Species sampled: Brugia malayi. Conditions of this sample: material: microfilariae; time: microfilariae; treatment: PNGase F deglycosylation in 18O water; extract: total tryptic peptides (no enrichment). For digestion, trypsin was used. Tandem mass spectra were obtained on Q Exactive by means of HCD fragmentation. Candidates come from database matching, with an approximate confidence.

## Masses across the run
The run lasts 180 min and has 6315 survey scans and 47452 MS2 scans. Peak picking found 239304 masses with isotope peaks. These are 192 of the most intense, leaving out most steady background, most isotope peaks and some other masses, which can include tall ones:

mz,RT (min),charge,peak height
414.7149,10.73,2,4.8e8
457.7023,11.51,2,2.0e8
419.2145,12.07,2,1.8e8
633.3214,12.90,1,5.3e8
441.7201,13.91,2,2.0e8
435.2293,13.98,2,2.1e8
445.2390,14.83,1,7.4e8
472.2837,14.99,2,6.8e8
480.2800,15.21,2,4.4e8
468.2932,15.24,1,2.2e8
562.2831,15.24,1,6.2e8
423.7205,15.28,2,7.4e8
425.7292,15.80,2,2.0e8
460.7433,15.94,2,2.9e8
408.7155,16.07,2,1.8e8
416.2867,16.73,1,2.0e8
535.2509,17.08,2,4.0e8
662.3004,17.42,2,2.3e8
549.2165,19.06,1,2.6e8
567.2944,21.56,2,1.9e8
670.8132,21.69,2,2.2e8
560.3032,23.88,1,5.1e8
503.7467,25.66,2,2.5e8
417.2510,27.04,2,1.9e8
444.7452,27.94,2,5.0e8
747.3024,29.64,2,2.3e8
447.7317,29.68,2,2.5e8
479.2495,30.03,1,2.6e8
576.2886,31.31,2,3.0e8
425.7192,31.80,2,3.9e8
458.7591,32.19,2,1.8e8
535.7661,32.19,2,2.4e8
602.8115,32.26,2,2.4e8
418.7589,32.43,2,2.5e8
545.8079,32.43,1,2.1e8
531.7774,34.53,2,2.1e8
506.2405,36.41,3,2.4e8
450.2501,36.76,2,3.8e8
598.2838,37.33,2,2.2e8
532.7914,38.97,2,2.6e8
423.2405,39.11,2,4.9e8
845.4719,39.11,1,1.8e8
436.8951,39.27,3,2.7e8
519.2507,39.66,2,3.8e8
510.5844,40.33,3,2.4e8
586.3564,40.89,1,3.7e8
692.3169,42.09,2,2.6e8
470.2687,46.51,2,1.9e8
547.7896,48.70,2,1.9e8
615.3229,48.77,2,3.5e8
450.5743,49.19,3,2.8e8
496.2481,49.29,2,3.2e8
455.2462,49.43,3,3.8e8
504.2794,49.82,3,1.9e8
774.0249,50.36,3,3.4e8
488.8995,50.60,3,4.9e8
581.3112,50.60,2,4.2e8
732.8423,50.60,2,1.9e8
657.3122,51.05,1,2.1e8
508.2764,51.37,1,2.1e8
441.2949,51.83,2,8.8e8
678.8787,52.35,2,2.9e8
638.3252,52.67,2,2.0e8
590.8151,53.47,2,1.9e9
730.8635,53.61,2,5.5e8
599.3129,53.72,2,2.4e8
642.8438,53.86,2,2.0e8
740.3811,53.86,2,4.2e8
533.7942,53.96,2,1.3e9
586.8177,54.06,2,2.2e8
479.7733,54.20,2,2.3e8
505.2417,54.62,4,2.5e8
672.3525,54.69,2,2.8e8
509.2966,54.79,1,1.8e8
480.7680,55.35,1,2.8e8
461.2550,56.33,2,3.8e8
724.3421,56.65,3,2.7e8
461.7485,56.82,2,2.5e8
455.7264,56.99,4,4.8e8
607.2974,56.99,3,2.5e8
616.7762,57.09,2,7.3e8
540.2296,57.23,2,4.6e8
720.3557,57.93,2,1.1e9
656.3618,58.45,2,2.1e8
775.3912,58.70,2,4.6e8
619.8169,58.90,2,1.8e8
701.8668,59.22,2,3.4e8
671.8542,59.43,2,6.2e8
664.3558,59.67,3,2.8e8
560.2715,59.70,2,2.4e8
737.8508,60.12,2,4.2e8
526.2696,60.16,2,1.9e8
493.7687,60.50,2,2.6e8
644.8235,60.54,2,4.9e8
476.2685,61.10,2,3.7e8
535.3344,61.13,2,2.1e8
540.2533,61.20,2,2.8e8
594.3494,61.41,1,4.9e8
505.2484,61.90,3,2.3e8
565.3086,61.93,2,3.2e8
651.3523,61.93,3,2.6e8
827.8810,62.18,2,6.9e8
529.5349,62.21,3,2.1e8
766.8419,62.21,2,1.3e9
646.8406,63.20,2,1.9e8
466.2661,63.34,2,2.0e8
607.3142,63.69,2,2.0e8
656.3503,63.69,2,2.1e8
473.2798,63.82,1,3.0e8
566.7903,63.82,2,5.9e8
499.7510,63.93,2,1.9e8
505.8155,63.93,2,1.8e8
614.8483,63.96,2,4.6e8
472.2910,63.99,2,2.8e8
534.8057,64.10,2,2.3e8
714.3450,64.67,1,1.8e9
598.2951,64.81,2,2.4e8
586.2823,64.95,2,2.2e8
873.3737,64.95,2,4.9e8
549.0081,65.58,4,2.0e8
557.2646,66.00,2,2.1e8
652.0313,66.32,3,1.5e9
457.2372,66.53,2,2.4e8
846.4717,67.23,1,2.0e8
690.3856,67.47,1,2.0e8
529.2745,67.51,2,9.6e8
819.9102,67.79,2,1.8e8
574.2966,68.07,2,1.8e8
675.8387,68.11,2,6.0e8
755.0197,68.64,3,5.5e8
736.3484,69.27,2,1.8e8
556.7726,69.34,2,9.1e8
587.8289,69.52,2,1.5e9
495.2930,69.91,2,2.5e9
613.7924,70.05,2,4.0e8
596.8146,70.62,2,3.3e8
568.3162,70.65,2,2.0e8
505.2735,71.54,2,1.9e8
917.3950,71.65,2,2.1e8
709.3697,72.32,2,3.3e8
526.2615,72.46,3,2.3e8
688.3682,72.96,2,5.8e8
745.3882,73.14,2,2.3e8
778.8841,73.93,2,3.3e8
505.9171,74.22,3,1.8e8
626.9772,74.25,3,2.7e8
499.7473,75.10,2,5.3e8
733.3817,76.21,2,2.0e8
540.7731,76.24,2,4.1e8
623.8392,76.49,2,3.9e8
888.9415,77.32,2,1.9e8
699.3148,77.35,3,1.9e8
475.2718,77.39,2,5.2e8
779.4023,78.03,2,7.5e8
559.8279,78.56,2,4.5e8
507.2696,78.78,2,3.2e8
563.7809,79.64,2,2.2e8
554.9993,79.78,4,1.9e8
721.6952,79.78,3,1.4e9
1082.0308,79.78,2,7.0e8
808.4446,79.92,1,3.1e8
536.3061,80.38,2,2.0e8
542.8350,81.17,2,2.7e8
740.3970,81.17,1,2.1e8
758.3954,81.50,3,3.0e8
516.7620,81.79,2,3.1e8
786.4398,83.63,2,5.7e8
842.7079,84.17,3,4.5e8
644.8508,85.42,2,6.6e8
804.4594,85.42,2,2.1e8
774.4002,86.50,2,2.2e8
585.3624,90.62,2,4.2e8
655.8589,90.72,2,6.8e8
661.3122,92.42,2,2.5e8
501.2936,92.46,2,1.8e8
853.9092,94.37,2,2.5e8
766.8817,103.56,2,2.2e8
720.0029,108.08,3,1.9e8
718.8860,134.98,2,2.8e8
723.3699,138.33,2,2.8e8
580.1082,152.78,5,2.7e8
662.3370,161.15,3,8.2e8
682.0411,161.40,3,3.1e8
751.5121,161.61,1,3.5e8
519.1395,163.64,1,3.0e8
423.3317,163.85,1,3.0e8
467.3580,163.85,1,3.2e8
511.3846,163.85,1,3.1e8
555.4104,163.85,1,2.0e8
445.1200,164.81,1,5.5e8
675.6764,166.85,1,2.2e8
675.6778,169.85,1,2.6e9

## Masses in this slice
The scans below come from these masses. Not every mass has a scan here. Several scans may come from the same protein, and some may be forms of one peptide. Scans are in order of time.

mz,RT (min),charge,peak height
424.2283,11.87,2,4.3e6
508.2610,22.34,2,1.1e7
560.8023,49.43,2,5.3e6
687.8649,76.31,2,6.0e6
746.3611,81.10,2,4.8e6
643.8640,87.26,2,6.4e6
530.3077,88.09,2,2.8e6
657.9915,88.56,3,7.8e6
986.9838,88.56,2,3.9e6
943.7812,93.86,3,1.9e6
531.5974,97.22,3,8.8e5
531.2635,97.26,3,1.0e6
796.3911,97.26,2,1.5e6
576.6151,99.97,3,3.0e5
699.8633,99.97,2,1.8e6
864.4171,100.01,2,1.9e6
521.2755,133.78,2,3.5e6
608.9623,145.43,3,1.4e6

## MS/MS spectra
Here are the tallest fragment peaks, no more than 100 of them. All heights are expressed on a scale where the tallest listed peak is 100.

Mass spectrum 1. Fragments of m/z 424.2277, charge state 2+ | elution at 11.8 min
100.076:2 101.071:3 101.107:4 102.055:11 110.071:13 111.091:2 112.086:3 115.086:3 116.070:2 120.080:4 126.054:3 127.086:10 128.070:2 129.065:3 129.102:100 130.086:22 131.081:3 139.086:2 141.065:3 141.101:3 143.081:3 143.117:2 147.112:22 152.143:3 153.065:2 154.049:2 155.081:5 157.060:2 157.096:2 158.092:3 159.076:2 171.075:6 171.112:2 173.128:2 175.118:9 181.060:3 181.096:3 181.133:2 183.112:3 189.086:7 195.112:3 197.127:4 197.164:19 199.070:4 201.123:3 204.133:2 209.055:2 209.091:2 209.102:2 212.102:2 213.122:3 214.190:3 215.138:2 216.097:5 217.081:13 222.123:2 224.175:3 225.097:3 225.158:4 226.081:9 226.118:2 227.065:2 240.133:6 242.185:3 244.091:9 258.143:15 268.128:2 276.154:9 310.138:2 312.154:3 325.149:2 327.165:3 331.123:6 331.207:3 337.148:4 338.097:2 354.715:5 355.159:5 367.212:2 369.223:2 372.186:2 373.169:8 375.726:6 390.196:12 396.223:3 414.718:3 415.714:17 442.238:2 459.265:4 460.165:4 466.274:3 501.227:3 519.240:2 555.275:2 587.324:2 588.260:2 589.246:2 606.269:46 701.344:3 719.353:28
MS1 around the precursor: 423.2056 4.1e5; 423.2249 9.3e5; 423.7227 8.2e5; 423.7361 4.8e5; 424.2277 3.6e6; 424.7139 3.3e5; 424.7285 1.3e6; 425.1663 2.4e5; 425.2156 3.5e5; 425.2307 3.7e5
Leading candidate: KISENEK [98%]
Peaks accounted for: a(1) = 101.107, imm(E) = 102.055, y(1)-H2O = 129.102, y(1)-NH3 = 130.086, y(1) = 147.112, a(2) = 214.190, b(2)-H2O = 224.175, b(2)-NH3 = 225.158, b(2) = 242.185, y(2)-H2O = 258.143, y(2) = 276.154, int SEN = 331.123, y(3)-H2O = 372.186, y(3)-NH3 = 373.169, y(3) = 390.196, p-NH3 2+ = 415.714, int SENE = 460.165, y(4)-H2O = 501.227, y(4) = 519.240, b(5)-NH3 = 555.275, y(5)-H2O = 588.260, y(5)-NH3 = 589.246, y(5) = 606.269, b(6) = 701.344, y(6) = 719.353

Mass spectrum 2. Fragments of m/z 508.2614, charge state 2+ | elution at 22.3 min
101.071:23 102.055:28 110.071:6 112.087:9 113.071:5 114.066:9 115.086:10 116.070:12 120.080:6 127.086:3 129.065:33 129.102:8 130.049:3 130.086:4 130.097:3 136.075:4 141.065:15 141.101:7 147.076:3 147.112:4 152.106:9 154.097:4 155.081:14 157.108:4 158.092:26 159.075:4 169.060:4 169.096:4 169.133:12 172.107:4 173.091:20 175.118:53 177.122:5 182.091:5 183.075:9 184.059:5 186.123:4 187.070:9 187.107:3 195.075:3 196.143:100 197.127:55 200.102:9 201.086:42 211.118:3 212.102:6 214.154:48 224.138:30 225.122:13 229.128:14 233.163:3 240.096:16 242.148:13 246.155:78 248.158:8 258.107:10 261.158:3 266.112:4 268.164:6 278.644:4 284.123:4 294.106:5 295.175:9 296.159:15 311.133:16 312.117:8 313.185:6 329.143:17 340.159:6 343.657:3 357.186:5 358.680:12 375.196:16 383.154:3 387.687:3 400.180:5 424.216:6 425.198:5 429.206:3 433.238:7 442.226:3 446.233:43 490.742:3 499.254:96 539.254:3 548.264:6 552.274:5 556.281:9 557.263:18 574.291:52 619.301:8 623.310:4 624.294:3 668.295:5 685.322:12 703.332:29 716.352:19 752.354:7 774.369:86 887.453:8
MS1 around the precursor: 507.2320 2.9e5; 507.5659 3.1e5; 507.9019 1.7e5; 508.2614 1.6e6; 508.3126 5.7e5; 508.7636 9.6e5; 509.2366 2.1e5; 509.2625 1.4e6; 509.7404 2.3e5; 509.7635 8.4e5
Leading candidate: QLAEQAEAR [99%]
Peaks accounted for: a(1) = 101.071, imm(E) = 102.055, imm(R-NH3) = 112.087, y(1)-H2O = 157.108, y(1)-NH3 = 158.092, int QA-CO = 172.107, int AE-CO = 173.091, y(1) = 175.118, int AE-H2O = 183.075, int QA = 200.102, int AE = 201.086, a(2) = 214.154, b(2)-H2O = 224.138, b(2)-NH3 = 225.122, y(2)-NH3 = 229.128, int EQ-H2O = 240.096, b(2) = 242.148, y(2) = 246.155, int EQ = 258.107, y(5)-H2O 2+ = 278.644, b(3)-H2O = 295.175, b(3)-NH3 = 296.159, int AEQ-H2O = 311.133, b(3) = 313.185, int AEQ = 329.143, y(6)-NH3 2+ = 343.657, y(3)-H2O = 357.186, y(3) = 375.196, y(7) 2+ = 387.687, int AEQA = 400.180, b(4)-H2O = 424.216, b(4)-NH3 = 425.198, y(4)-NH3 = 429.206, b(4) = 442.226, y(4) = 446.233, p-H2O 2+ = 499.254, b(5)-H2O = 552.274, y(5)-H2O = 556.281, y(5)-NH3 = 557.263, y(5) = 574.291, b(6)-H2O = 623.310, b(6)-NH3 = 624.294, y(6)-H2O = 685.322, y(6) = 703.332, b(7)-H2O = 752.354, y(7) = 774.369, y(8) = 887.453

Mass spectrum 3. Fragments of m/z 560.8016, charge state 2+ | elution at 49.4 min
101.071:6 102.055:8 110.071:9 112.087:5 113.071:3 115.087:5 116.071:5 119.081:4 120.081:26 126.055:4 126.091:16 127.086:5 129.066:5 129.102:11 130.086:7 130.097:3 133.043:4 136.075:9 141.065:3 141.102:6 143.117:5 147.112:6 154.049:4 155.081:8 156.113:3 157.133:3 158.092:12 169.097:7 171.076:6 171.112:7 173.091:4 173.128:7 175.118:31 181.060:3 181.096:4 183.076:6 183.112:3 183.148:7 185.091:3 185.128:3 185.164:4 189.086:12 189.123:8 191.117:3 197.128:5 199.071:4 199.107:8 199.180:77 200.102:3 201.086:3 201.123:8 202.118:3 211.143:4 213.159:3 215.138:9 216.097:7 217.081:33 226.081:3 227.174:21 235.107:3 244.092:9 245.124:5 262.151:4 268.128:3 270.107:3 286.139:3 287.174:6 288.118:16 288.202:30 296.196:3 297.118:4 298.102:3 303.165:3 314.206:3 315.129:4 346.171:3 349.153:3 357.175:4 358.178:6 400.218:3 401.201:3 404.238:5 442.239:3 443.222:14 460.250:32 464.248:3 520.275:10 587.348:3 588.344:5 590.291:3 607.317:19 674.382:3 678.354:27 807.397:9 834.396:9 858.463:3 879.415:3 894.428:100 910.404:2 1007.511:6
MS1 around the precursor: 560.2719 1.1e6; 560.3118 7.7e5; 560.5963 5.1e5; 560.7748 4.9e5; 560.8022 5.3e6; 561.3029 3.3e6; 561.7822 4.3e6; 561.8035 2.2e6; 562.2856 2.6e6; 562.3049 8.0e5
Leading candidate: IISEAFPTSR [99%]
Peaks accounted for: imm(E) = 102.055, imm(R-NH3) = 112.087, imm(F) = 120.081, y(1)-NH3 = 158.092, int TS-H2O = 171.076, int PT-CO = 171.112, int EA-CO = 173.091, int IS-CO = 173.128, y(1) = 175.118, int PT-H2O = 181.096, int EA-H2O = 183.076, int IS-H2O = 183.112, int TS = 189.086, int SE-H2O = 199.071, int PT = 199.107, a(2) = 199.180, int EA = 201.086, int IS = 201.123, int SE = 217.081, b(2) = 227.174, y(2)-NH3 = 245.124, y(2) = 262.151, int PTS-H2O = 268.128, int SEA-H2O = 270.107, int PTS = 286.139, int SEA = 288.118, b(3)-H2O = 296.196, b(3) = 314.206, y(3)-NH3 = 346.171, int ISEA = 401.201, y(4)-H2O = 442.239, y(4)-NH3 = 443.222, y(4) = 460.250, y(5)-NH3 = 590.291, y(5) = 607.317, y(6) = 678.354, y(7) = 807.397, y(8) = 894.428, y(9) = 1007.511

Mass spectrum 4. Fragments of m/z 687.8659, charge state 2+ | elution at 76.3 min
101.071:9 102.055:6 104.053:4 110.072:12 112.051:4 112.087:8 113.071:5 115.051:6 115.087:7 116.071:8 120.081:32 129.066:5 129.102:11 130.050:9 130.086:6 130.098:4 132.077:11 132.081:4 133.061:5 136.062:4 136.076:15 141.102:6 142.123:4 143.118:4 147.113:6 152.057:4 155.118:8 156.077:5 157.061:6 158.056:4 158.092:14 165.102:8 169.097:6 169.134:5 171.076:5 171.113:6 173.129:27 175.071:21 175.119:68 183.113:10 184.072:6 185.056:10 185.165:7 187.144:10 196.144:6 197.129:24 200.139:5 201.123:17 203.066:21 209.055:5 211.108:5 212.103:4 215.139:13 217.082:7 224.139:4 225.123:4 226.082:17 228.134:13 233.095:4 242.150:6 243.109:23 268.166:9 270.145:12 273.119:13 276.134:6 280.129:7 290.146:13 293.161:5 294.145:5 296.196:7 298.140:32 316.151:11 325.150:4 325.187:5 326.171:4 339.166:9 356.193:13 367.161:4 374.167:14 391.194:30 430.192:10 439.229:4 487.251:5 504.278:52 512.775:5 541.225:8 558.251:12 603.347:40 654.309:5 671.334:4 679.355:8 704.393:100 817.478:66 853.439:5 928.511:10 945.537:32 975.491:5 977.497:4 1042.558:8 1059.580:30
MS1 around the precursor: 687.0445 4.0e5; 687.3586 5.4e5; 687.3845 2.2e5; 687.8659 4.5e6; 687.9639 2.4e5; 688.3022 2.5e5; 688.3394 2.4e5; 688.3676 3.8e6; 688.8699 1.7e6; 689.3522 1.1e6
Leading candidate: DSLNQLTVLTDR [99%]
Peaks accounted for: imm(Q) = 101.071, imm(R-NH3) = 112.087, y(1)-NH3 = 158.092, int SL-CO = 173.129, a(2) = 175.071, y(1) = 175.119, int SL-H2O = 183.113, b(2)-H2O = 185.056, int LT-CO = 187.144, int LT-H2O = 197.129, int LN-CO = 200.139, int SL = 201.123, b(2) = 203.066, int LT = 215.139, int TD = 217.082, int LN = 228.134, int QL = 242.150, int NQ = 243.109, y(2)-NH3 = 273.119, y(2) = 290.146, b(3)-H2O = 298.140, b(3) = 316.151, int LNQ = 356.193, y(3)-NH3 = 374.167, y(3) = 391.194, b(4) = 430.192, y(4)-NH3 = 487.251, y(4) = 504.278, b(5)-NH3 = 541.225, b(5) = 558.251, y(5) = 603.347, b(6)-NH3 = 654.309, b(6) = 671.334, p-NH3 2+ = 679.355, y(6) = 704.393, y(7) = 817.478, b(8)-H2O = 853.439, y(8)-NH3 = 928.511, y(8) = 945.537, y(9)-NH3 = 1042.558, y(9) = 1059.580

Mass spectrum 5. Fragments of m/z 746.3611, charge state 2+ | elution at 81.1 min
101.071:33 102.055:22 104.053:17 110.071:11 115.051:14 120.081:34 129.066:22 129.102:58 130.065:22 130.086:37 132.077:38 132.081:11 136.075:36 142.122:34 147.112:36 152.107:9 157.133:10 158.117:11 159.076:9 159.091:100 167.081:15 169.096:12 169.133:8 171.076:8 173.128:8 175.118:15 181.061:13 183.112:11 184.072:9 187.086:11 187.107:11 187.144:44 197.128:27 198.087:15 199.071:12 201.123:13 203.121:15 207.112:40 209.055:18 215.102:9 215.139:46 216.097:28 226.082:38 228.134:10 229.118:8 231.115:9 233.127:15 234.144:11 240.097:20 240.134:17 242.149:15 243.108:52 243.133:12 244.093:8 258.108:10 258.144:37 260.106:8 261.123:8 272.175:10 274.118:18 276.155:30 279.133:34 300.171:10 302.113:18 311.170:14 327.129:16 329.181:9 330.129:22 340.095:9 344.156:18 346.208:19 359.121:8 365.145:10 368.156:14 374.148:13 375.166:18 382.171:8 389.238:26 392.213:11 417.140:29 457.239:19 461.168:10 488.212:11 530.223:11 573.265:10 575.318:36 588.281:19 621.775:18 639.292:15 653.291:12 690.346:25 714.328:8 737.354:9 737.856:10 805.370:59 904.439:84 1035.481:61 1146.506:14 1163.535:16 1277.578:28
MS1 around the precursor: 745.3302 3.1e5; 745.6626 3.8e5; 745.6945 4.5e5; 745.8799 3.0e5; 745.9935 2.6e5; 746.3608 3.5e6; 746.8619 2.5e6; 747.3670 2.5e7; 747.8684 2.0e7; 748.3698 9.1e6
Leading candidate: ITNQMVDDWLEK [99%]
Peaks accounted for: imm(Q) = 101.071, imm(E) = 102.055, imm(M) = 104.053, y(1)-H2O = 129.102, y(1)-NH3 = 130.086, y(1) = 147.112, imm(W) = 159.091, int VD-CO = 187.107, a(2) = 187.144, b(2)-H2O = 197.128, int TN-H2O = 198.087, int MV-CO = 203.121, int VD = 215.102, b(2) = 215.139, int TN = 216.097, int MV = 231.115, int NQ = 243.108, int LE = 243.133, y(2)-H2O = 258.144, int QM = 260.106, int WL-CO = 272.175, int DW-CO = 274.118, y(2) = 276.155, int WL = 300.171, int DW = 302.113, b(3)-H2O = 311.170, b(3) = 329.181, int VDD = 330.129, int TNQ = 344.156, int NQM = 374.148, y(3) = 389.238, int DDW = 417.140, b(4) = 457.239, int MVDD = 461.168, int DDWL = 530.223, y(9)-H2O 2+ = 573.265, y(4) = 575.318, b(5) = 588.281, y(10) 2+ = 639.292, y(5) = 690.346, p-H2O 2+ = 737.354, p-H2O 2+ isotope = 737.856, y(6) = 805.370, y(7) = 904.439, y(8) = 1035.481, y(9)-NH3 = 1146.506, y(9) = 1163.535, y(10) = 1277.578

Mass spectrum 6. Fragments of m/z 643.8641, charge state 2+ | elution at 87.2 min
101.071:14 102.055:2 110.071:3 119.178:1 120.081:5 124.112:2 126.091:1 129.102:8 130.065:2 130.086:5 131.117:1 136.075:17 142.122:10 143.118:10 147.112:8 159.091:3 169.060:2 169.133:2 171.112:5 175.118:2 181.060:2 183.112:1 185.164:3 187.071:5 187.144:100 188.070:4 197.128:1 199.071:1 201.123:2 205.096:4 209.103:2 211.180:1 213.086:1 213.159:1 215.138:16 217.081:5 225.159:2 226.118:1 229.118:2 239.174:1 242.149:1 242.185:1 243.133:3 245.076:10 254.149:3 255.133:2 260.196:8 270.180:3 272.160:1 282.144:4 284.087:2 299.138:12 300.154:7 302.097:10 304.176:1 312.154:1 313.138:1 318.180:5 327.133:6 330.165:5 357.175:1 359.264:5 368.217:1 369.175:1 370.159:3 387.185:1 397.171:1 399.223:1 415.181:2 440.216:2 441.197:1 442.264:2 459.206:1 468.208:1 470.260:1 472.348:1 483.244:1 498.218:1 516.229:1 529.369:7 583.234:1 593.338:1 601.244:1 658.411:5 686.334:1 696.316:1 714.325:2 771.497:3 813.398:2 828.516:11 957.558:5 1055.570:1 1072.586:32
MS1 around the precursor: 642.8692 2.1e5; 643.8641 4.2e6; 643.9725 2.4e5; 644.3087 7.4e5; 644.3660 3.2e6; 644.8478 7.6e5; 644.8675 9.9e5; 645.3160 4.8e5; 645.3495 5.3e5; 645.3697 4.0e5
Leading candidate: TIDEGLEGLVLK [99%]
Peaks accounted for: imm(E) = 102.055, y(1)-H2O = 129.102, y(1)-NH3 = 130.086, int GL-CO = 143.118, y(1) = 147.112, int EG-H2O = 169.060, int GL = 171.112, int LV-CO = 185.164, int EG = 187.071, a(2) = 187.144, b(2)-H2O = 197.128, int ID-CO = 201.123, int LV = 213.159, b(2) = 215.138, int DE-CO = 217.081, int ID = 229.118, y(2)-H2O = 242.185, int LE = 243.133, int DE = 245.076, y(2) = 260.196, int GLV = 270.180, int EGL-H2O = 282.144, int DEG-H2O = 284.087, int EGL = 300.154, int DEG = 302.097, b(3)-H2O = 312.154, b(3) = 330.165, int GLEG = 357.175, y(3) = 359.264, int EGLV = 399.223, int IDEG = 415.181, b(4)-H2O = 441.197, b(4) = 459.206, y(4) = 472.348, b(5)-H2O = 498.218, b(5) = 516.229, y(5) = 529.369, y(11) 2+ = 593.338, y(6) = 658.411, y(7) = 771.497, y(8) = 828.516, y(9) = 957.558, y(10) = 1072.586

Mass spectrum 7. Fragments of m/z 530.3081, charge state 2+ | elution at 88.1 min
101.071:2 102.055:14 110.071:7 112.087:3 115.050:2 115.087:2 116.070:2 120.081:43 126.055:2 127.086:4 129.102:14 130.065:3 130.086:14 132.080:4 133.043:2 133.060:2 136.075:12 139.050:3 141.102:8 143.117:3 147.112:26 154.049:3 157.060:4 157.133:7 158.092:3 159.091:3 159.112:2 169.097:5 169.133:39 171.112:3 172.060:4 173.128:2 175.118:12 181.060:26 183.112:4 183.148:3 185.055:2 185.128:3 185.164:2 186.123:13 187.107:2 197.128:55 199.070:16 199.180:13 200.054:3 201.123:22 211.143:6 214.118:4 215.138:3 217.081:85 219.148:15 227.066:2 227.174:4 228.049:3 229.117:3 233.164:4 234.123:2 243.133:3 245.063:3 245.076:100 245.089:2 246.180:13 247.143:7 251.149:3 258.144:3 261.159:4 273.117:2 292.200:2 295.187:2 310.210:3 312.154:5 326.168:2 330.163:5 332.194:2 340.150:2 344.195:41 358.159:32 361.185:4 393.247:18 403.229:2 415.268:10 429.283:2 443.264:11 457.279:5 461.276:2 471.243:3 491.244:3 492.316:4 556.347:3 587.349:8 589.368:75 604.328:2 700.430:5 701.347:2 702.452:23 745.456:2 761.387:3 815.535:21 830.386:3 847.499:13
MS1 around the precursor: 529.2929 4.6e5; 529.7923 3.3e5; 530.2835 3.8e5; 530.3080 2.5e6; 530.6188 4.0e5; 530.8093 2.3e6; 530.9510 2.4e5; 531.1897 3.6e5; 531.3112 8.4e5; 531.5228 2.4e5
Leading candidate: DELIPVFVK [99%]
Peaks accounted for: imm(E) = 102.055, imm(F) = 120.081, y(1)-H2O = 129.102, y(1)-NH3 = 130.086, y(1) = 147.112, int PV-CO = 169.133, int IP-CO = 183.148, int PV = 197.128, int LI-CO = 199.180, int IP = 211.143, int EL-CO = 215.138, a(2) = 217.081, int VF-CO = 219.148, b(2)-H2O = 227.066, int LI = 227.174, int EL = 243.133, b(2) = 245.076, y(2) = 246.180, int VF = 247.143, y(5) 2+ = 295.187, int IPV = 310.210, a(3) = 330.163, b(3)-H2O = 340.150, int PVF = 344.195, b(3) = 358.159, y(3) = 393.247, int PVFV = 443.264, int IPVF = 457.279, b(4) = 471.243, y(4) = 492.316, y(5) = 589.368, y(6) = 702.452, y(7) = 815.535

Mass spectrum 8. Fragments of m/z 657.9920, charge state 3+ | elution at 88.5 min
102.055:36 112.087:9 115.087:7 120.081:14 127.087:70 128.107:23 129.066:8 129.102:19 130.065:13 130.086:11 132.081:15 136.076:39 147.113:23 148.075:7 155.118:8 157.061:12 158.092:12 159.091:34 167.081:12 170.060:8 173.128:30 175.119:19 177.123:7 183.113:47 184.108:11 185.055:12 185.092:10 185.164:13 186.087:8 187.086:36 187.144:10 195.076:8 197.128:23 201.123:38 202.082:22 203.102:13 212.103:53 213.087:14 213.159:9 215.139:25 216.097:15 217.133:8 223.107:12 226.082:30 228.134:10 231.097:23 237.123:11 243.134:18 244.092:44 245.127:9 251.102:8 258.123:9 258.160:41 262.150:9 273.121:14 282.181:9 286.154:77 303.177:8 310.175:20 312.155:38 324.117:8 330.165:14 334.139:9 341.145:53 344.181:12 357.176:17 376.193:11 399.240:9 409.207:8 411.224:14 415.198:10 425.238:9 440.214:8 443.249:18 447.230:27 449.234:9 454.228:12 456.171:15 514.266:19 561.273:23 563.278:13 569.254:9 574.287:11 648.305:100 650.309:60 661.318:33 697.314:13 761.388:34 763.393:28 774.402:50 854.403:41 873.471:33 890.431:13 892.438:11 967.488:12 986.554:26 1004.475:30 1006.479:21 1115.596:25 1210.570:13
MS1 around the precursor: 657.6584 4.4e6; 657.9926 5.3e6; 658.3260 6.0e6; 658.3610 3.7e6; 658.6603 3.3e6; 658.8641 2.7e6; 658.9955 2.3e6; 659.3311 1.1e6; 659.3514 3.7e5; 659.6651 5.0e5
Leading candidate: VWLDPNEINEISNANSR at M+1 [99%]
Peaks accounted for: imm(E) = 102.055, imm(R-NH3) = 112.087, y(1)-NH3 = 158.092, imm(W) = 159.091, y(1) = 175.119, y(2)-NH3 = 245.127, a(2) = 258.160, y(2) = 262.150, int SNA = 273.121, b(2) = 286.154, int EIS-H2O = 312.155, int EIS = 330.165, int PNE = 341.145, int NEI = 357.176, y(3) = 376.193, b(3) = 399.240, int WLD = 415.198, int LDPN = 440.214, y(4) = 447.230, int PNEI = 454.228, int DPNE = 456.171, b(4) = 514.266, y(5) = 561.273, y(6) = 648.305, int PNEINE = 697.314, y(7) = 761.388, b(7) = 854.403, y(8) = 890.431, b(8) = 967.488, y(9) = 1004.475, b(10) = 1210.570

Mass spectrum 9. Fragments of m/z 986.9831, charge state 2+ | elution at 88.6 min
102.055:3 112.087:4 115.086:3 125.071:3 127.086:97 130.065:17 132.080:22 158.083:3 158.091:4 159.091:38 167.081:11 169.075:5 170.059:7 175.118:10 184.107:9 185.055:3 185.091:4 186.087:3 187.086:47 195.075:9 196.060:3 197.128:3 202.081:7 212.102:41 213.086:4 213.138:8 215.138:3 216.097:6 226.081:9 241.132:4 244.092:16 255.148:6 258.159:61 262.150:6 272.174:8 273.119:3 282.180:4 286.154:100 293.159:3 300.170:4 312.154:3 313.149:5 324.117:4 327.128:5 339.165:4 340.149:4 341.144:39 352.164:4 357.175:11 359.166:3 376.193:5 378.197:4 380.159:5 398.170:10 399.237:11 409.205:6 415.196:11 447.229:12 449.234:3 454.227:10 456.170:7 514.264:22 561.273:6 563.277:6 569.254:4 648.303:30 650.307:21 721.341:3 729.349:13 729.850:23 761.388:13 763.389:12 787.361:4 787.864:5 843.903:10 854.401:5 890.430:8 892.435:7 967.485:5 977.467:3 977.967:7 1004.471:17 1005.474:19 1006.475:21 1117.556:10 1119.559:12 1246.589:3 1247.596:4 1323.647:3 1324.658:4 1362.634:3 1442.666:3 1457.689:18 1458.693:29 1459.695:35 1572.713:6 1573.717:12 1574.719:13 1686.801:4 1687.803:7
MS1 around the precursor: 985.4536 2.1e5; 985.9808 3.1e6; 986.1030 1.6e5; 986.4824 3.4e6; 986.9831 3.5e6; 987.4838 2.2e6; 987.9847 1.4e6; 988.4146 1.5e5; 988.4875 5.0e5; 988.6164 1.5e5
Leading candidate: VWLDPNEINEISNANSR at M+2 [98%]
Peaks accounted for: imm(E) = 102.055, imm(R-NH3) = 112.087, y(1)-NH3 = 158.091, imm(W) = 159.091, y(1) = 175.118, a(2) = 258.159, y(2) = 262.150, int SNA = 273.119, b(2) = 286.154, int DPN = 327.128, int NEI-H2O = 339.165, int PNE = 341.144, int NEI = 357.175, y(3)-NH3 = 359.166, y(3) = 376.193, b(3) = 399.237, int WLD = 415.196, y(4) = 447.229, int PNEI = 454.227, int DPNE = 456.170, b(4) = 514.264, y(5) = 561.273, y(6) = 648.303, y(13) 2+ = 729.349, y(13) 2+ isotope = 729.850, y(7) = 761.388, b(7) = 854.401, y(8) = 890.430, b(8) = 967.485, p-NH3 2+ = 977.467, p-NH3 2+ isotope = 977.967, y(9) = 1004.471, y(9) isotope = 1005.474, y(9) 2nd isotope = 1006.475, y(10) = 1117.556, y(11) = 1246.589, y(11) isotope = 1247.596, b(11) = 1323.647, b(11) isotope = 1324.658, y(13) = 1457.689, y(13) isotope = 1458.693, y(13) 2nd isotope = 1459.695, y(14) = 1572.713, y(14) isotope = 1573.717, y(14) 2nd isotope = 1574.719

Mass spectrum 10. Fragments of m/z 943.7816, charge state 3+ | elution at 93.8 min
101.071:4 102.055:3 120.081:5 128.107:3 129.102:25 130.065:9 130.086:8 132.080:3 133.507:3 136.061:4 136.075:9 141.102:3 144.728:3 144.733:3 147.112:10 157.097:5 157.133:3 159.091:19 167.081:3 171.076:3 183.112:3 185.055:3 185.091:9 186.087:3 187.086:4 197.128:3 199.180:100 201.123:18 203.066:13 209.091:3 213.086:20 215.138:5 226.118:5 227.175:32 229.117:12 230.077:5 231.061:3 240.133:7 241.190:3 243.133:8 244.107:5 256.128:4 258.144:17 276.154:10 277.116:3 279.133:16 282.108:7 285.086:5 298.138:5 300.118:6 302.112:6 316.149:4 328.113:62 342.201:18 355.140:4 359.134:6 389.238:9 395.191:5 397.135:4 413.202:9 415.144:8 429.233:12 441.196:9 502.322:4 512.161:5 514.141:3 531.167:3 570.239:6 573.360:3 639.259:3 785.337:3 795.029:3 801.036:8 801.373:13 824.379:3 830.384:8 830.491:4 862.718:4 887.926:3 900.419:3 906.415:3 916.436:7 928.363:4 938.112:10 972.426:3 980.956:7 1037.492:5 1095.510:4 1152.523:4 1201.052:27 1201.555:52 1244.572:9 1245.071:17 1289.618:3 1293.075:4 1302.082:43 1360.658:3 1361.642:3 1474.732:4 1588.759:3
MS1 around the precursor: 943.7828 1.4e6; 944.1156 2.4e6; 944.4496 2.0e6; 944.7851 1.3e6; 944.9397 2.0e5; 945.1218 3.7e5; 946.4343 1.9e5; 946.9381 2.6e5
Leading candidate: IIDSPDDIEGWDIANDDDKEAIIEK [99%]
Peaks accounted for: imm(E) = 102.055, y(1)-H2O = 129.102, y(1)-NH3 = 130.086, y(1) = 147.112, int SP-CO = 157.097, imm(W) = 159.091, int SP-H2O = 167.081, int DS-H2O = 185.055, int SP = 185.091, int AN = 186.087, a(2) = 199.180, int ID-CO = 201.123, int DS = 203.066, int PD = 213.086, int IE-CO = 215.138, b(2) = 227.175, int ID = 229.117, int ND = 230.077, int DD = 231.061, int IE = 243.133, int GW = 244.107, y(2)-H2O = 258.144, y(2) = 276.154, int DSP-H2O = 282.108, int IDS-H2O = 298.138, int DSP = 300.118, int WD = 302.112, int IDS = 316.149, int PDD = 328.113, b(3) = 342.201, int GWD = 359.134, y(3) = 389.238, int IDSP = 413.202, int DSPD = 415.144, b(4) = 429.233, int PDDI = 441.196, y(4) = 502.322, int PDDIE = 570.239, y(5) = 573.360, y(7) = 830.491, y(15) 2+ = 887.926, y(16) 2+ = 916.436, p-NH3 3+ = 938.112, y(17) 2+ = 980.956, y(18) 2+ = 1037.492, y(20) 2+ = 1152.523, y(21) 2+ = 1201.052, y(21) 2+ isotope = 1201.555, y(22) 2+ = 1244.572, y(22) 2+ isotope = 1245.071, y(11) = 1289.618, y(23)-H2O 2+ = 1293.075, y(23) 2+ = 1302.082, y(12) = 1360.658, y(14) = 1588.759

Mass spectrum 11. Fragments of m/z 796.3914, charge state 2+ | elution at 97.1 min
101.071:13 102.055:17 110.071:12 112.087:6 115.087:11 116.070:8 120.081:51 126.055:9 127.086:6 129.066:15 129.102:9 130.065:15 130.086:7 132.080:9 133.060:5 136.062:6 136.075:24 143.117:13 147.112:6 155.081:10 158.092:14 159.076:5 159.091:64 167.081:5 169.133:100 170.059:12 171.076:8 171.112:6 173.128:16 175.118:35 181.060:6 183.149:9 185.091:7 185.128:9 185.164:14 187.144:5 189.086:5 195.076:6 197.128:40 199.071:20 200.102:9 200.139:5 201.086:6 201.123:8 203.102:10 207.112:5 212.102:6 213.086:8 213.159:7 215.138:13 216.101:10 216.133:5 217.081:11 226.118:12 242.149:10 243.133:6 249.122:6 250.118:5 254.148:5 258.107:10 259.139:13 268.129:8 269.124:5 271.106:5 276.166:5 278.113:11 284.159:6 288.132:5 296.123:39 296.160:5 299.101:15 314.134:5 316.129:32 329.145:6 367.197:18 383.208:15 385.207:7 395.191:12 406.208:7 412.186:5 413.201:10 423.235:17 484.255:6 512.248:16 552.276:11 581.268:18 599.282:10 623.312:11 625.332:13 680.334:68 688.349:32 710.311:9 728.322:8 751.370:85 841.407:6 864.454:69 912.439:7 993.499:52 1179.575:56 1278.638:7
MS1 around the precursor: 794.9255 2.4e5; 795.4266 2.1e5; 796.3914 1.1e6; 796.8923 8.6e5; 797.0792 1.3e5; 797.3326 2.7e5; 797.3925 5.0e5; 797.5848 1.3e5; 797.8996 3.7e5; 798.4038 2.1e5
Leading candidate: ESPVWEIAGAEFTR [99%]
Peaks accounted for: int AG-CO = 101.071, a(1) = 102.055, imm(R-NH3) = 112.087, imm(F) = 120.081, int AG = 129.066, y(1)-NH3 = 158.092, imm(W) = 159.091, int SP-H2O = 167.081, int PV-CO = 169.133, y(1) = 175.118, int SP = 185.091, int IA = 185.128, a(2) = 189.086, int PV = 197.128, b(2)-H2O = 199.071, int AGA = 200.102, int AE = 201.086, int EI-CO = 215.138, b(2) = 217.081, int IAG = 242.149, int EI = 243.133, int FT = 249.122, int GAE = 258.107, y(2)-NH3 = 259.139, y(2) = 276.166, int SPV = 284.159, int WE-CO = 288.132, b(3)-H2O = 296.123, b(3) = 314.134, int WE = 316.129, int AGAE = 329.145, int PVW = 383.208, a(4) = 385.207, b(4)-H2O = 395.191, y(3)-NH3 = 406.208, b(4) = 413.201, y(3) = 423.235, int PVWE = 512.248, y(4) = 552.276, b(5)-H2O = 581.268, b(5) = 599.282, y(5) = 623.312, int PVWEI = 625.332, y(6) = 680.334, y(12) 2+ = 688.349, b(6)-H2O = 710.311, b(6) = 728.322, y(7) = 751.370, b(7) = 841.407, y(8) = 864.454, b(8) = 912.439, y(9) = 993.499, y(10) = 1179.575, y(11) = 1278.638

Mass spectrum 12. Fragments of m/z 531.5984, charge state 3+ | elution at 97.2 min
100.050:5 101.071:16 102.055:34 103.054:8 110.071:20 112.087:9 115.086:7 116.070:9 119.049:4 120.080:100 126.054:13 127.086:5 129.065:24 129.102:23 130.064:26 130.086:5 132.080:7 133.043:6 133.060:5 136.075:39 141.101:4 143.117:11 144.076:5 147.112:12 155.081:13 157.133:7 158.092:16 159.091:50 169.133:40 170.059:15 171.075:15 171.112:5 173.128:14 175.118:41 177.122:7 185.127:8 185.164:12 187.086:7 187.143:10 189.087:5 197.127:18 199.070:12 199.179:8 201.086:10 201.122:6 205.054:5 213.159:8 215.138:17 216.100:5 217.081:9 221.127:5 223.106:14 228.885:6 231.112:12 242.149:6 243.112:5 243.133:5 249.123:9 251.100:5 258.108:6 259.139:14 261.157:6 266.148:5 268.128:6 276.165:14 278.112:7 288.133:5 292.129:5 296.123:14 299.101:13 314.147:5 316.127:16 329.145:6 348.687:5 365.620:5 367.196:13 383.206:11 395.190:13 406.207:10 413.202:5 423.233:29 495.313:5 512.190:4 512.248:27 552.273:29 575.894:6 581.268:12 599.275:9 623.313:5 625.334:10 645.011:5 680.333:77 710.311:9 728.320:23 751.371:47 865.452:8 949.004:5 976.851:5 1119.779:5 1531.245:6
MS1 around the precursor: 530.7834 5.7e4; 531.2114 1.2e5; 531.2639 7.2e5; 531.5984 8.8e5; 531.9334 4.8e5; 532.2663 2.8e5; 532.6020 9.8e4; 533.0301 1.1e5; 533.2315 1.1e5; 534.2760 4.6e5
Leading candidate: ESPVWEIAGAEFTR at M+1 [99%]
Peaks accounted for: int AG-CO = 101.071, a(1) = 102.055, imm(R-NH3) = 112.087, imm(F) = 120.080, int AG = 129.065, int IA-CO = 157.133, y(1)-NH3 = 158.092, imm(W) = 159.091, int PV-CO = 169.133, y(1) = 175.118, int IA = 185.127, a(2) = 189.087, int PV = 197.127, b(2)-H2O = 199.070, int AE = 201.086, int EI-CO = 215.138, b(2) = 217.081, int FT-CO = 221.127, int FT-H2O = 231.112, int IAG = 242.149, int EI = 243.133, int FT = 249.123, int GAE = 258.108, y(2)-NH3 = 259.139, y(4)-NH3 2+ = 268.128, y(2) = 276.165, int WE-CO = 288.133, b(3)-H2O = 296.123, int WE = 316.127, int AGAE = 329.145, int PVW = 383.206, b(4)-H2O = 395.190, y(3)-NH3 = 406.207, b(4) = 413.202, y(3) = 423.233, int PVWE = 512.248, y(4) = 552.273, b(5)-H2O = 581.268, b(5) = 599.275, y(5) = 623.313, int PVWEI = 625.334, y(6) = 680.333, b(6)-H2O = 710.311, b(6) = 728.320, y(7) = 751.371

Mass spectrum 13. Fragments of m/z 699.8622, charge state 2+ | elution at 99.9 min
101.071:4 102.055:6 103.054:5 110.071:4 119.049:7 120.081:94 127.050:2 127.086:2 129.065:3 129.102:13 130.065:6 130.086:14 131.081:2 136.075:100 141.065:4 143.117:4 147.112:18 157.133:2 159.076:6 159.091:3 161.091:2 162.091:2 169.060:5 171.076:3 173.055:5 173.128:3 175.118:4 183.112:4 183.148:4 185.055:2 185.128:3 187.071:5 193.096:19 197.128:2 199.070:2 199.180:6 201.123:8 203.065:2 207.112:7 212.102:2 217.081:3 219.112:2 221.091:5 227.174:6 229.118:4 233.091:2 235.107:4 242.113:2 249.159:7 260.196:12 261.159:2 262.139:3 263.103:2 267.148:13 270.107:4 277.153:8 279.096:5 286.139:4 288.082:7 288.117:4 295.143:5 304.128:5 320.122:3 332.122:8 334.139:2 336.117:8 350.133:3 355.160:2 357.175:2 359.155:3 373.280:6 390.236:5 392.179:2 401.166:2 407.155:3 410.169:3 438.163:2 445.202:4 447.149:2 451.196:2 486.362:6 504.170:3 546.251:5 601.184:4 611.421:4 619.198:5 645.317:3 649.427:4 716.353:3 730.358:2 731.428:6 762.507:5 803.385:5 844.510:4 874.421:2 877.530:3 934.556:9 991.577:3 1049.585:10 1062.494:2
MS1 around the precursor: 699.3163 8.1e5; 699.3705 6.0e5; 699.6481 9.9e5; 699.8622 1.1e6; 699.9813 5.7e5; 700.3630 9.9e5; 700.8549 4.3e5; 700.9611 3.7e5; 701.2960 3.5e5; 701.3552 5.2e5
Leading candidate: EGYDGDLYLLLK [99%]
Peaks accounted for: a(1) = 102.055, y(1)-H2O = 129.102, y(1)-NH3 = 130.086, imm(Y) = 136.075, y(1) = 147.112, a(2) = 159.076, b(2)-H2O = 169.060, b(2) = 187.071, y(2) = 260.196, int GDL = 286.139, int DGD = 288.082, b(3)-H2O = 332.122, int GYD = 336.117, b(3) = 350.133, y(3) = 373.280, int LYL = 390.236, int DLY = 392.179, int DGDL = 401.166, b(4)-H2O = 447.149, y(4) = 486.362, b(5)-H2O = 504.170, b(6)-H2O = 619.198, y(5) = 649.427, y(6) = 762.507, y(7) = 877.530, y(8) = 934.556, y(9) = 1049.585

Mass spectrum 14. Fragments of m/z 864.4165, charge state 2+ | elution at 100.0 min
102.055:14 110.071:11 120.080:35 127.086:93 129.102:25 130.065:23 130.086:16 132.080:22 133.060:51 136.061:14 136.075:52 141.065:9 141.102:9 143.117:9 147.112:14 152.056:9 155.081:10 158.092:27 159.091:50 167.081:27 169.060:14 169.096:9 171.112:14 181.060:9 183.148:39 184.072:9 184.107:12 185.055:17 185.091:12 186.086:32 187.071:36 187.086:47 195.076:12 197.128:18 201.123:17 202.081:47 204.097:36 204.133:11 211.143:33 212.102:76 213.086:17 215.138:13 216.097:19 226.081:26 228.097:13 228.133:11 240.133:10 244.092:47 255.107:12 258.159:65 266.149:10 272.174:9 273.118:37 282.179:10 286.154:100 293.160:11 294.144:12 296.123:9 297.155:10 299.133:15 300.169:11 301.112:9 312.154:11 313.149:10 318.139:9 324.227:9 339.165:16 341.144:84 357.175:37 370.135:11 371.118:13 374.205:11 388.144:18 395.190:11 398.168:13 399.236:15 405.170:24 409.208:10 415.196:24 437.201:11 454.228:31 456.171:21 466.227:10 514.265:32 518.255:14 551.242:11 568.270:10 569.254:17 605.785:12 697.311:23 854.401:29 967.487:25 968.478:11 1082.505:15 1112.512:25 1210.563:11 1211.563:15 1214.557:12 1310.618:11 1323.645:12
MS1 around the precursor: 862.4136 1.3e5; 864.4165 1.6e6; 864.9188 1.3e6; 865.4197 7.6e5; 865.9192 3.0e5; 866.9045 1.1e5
Leading candidate: VWLDPNEINEISNAN [99%]
Peaks accounted for: imm(E) = 102.055, y(1) = 133.060, imm(W) = 159.091, y(2)-H2O = 186.086, y(2)-NH3 = 187.071, y(2) = 204.097, int SNA-H2O = 255.107, a(2) = 258.159, int SNA = 273.118, b(2) = 286.154, y(3)-NH3 = 301.112, y(3) = 318.139, int NEI-H2O = 339.165, int PNE = 341.144, int NEI = 357.175, y(4)-NH3 = 388.144, b(3) = 399.236, y(4) = 405.170, int WLD = 415.196, int PNEI = 454.228, int DPNE = 456.171, b(4) = 514.265, y(5) = 518.255, int PNEIN = 568.270, int PNEINE = 697.311, b(7) = 854.401, b(8) = 967.487, b(10) = 1210.563, b(10) isotope = 1211.563, y(11) = 1214.557, b(11) = 1323.645

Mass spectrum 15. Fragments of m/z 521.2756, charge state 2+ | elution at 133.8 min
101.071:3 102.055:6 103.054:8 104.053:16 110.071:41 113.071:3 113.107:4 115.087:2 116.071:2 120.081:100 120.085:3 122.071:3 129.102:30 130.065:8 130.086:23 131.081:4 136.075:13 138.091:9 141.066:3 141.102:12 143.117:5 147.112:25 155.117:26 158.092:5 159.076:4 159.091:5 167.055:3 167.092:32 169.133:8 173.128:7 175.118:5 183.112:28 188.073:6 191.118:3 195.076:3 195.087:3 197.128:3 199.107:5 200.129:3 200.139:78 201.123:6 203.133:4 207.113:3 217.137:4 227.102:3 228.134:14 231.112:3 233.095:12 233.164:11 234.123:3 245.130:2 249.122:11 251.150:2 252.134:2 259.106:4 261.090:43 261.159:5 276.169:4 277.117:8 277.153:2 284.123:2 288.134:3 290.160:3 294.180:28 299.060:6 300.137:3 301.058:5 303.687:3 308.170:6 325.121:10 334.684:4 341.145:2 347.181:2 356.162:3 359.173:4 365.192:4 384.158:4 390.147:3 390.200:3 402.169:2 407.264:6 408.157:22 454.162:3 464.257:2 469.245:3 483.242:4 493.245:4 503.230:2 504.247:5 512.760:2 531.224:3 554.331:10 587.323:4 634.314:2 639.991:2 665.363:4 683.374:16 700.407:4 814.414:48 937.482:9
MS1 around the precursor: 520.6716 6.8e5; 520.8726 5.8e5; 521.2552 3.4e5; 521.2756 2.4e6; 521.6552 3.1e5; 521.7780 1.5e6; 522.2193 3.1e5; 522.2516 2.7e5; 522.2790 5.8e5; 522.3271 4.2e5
Leading candidate: NLMEFIFK [99%]
Peaks accounted for: imm(E) = 102.055, imm(M) = 104.053, imm(F) = 120.081, y(1)-H2O = 129.102, y(1)-NH3 = 130.086, y(1) = 147.112, a(2) = 200.139, b(2) = 228.134, y(2)-H2O = 276.169, y(2)-NH3 = 277.153, y(2) = 294.180, b(3) = 359.173, int MEF-H2O = 390.147, int EFI = 390.200, y(3) = 407.264, int MEF = 408.157, y(7) 2+ = 464.257, p-NH3 2+ = 512.760, y(4) = 554.331, y(5)-H2O = 665.363, y(5) = 683.374, y(6) = 814.414

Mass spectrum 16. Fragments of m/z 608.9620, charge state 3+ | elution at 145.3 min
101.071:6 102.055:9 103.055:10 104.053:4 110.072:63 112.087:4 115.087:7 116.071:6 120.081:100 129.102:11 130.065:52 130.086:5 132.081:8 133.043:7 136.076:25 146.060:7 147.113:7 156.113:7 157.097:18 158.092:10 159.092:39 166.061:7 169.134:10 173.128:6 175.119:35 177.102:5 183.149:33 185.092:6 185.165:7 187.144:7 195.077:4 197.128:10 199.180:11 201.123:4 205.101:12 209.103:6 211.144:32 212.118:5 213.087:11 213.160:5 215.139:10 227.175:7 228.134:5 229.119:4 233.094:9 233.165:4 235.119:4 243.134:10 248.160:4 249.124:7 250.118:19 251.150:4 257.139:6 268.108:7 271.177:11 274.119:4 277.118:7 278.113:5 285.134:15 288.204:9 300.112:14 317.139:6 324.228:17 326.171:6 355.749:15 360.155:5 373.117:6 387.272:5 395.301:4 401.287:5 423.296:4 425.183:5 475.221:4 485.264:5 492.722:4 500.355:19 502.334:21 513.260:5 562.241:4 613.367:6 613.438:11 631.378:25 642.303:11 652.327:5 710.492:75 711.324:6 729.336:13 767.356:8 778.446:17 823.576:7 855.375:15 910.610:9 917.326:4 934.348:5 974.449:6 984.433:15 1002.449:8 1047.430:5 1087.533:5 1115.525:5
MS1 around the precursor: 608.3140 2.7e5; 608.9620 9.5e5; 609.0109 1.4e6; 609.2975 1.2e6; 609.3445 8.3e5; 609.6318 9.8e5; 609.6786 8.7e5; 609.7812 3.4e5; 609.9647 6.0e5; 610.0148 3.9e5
Leading candidate: NYFHPDC(+57.02)LFETLIR [99%]
Peaks accounted for: imm(E) = 102.055, imm(H) = 110.072, imm(R-NH3) = 112.087, imm(F) = 120.081, imm(C(cam)) = 133.043, imm(Y) = 136.076, y(1)-NH3 = 158.092, y(1) = 175.119, a(2) = 250.118, y(2)-NH3 = 271.177, b(2) = 278.113, y(2) = 288.204, int PDC(+57.02) = 373.117, y(3) = 401.287, b(3) = 425.183, y(4) = 502.334, b(4) = 562.241, y(5)-H2O = 613.367, y(5) = 631.378, y(6) = 778.446, b(7)-NH3 = 917.326, b(7) = 934.348, b(8) = 1047.430
Likely interfering peptide: C(+57.02)RPVESWSLPLLVIR (3+), giving b(2) = 317.139, y(3) = 387.272, y(4) = 500.355, b(4) = 513.260, y(5) = 613.438, b(5) = 642.303, y(6) = 710.492, b(6) = 729.336, y(7) = 823.576, y(8) = 910.610, b(8) = 1002.449, b(9) = 1115.525

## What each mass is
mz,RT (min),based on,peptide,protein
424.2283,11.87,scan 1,KISENEK,bma-rpl-19
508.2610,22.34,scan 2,QLAEQAEAR,bma-rpl-19
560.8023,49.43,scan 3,IISEAFPTSR,DNA ligase 3 (A0A0H5S2N5)
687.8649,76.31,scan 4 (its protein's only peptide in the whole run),DSLNQLTVLTDR,bma-aman-1 (rests on one peptide)
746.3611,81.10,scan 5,ITNQMVDDWLEK,DNA ligase 3 (A0A0H5S2N5)
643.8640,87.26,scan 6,TIDEGLEGLVLK,DNA ligase 3 (A0A0H5S2N5)
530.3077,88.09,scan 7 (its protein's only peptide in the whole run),DELIPVFVK,bma-aagr-2 (rests on one peptide)
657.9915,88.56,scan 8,VWLDPNEINEISNANSR at M+1,bma-rpl-19
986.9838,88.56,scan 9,VWLDPNEINEISNANSR at M+2,bma-rpl-19
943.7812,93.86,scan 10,IIDSPDDIEGWDIANDDDKEAIIEK,DNA ligase 3 (A0A0H5S2N5)
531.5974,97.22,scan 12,ESPVWEIAGAEFTR at M+1,DNA ligase 3 (A0A0H5S2N5)
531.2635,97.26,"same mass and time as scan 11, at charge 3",ESPVWEIAGAEFTR,DNA ligase 3 (A0A0H5S2N5)
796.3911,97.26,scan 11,ESPVWEIAGAEFTR,DNA ligase 3 (A0A0H5S2N5)
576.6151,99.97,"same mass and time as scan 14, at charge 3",VWLDPNEINEISNAN,bma-rpl-19
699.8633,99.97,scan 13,EGYDGDLYLLLK,DNA ligase 3 (A0A0H5S2N5)
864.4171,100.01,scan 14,VWLDPNEINEISNAN,bma-rpl-19
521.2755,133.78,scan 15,NLMEFIFK,bma-rpl-19
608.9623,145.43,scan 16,NYFHPDC(+57.02)LFETLIR,DNA ligase 3 (A0A0H5S2N5)

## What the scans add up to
- Scans 1, 2, 8, 9, 14 and 15: 5 peptides of Ribosomal protein L19 (bma-rpl-19, A0A0H5S6C7). These scans cover residues 22-38, 137-144, 154-162 and 187-193 of its 209 residues.
- Scans 3, 5, 6, 10, 11, 12, 13 and 16: 7 peptides of DNA ligase 3 (Bm4868, A0A0H5S2N5). These scans cover residues 50-63, 70-94, 236-247, 310-321, 474-483, 581-592 and 712-725 of its 833 residues.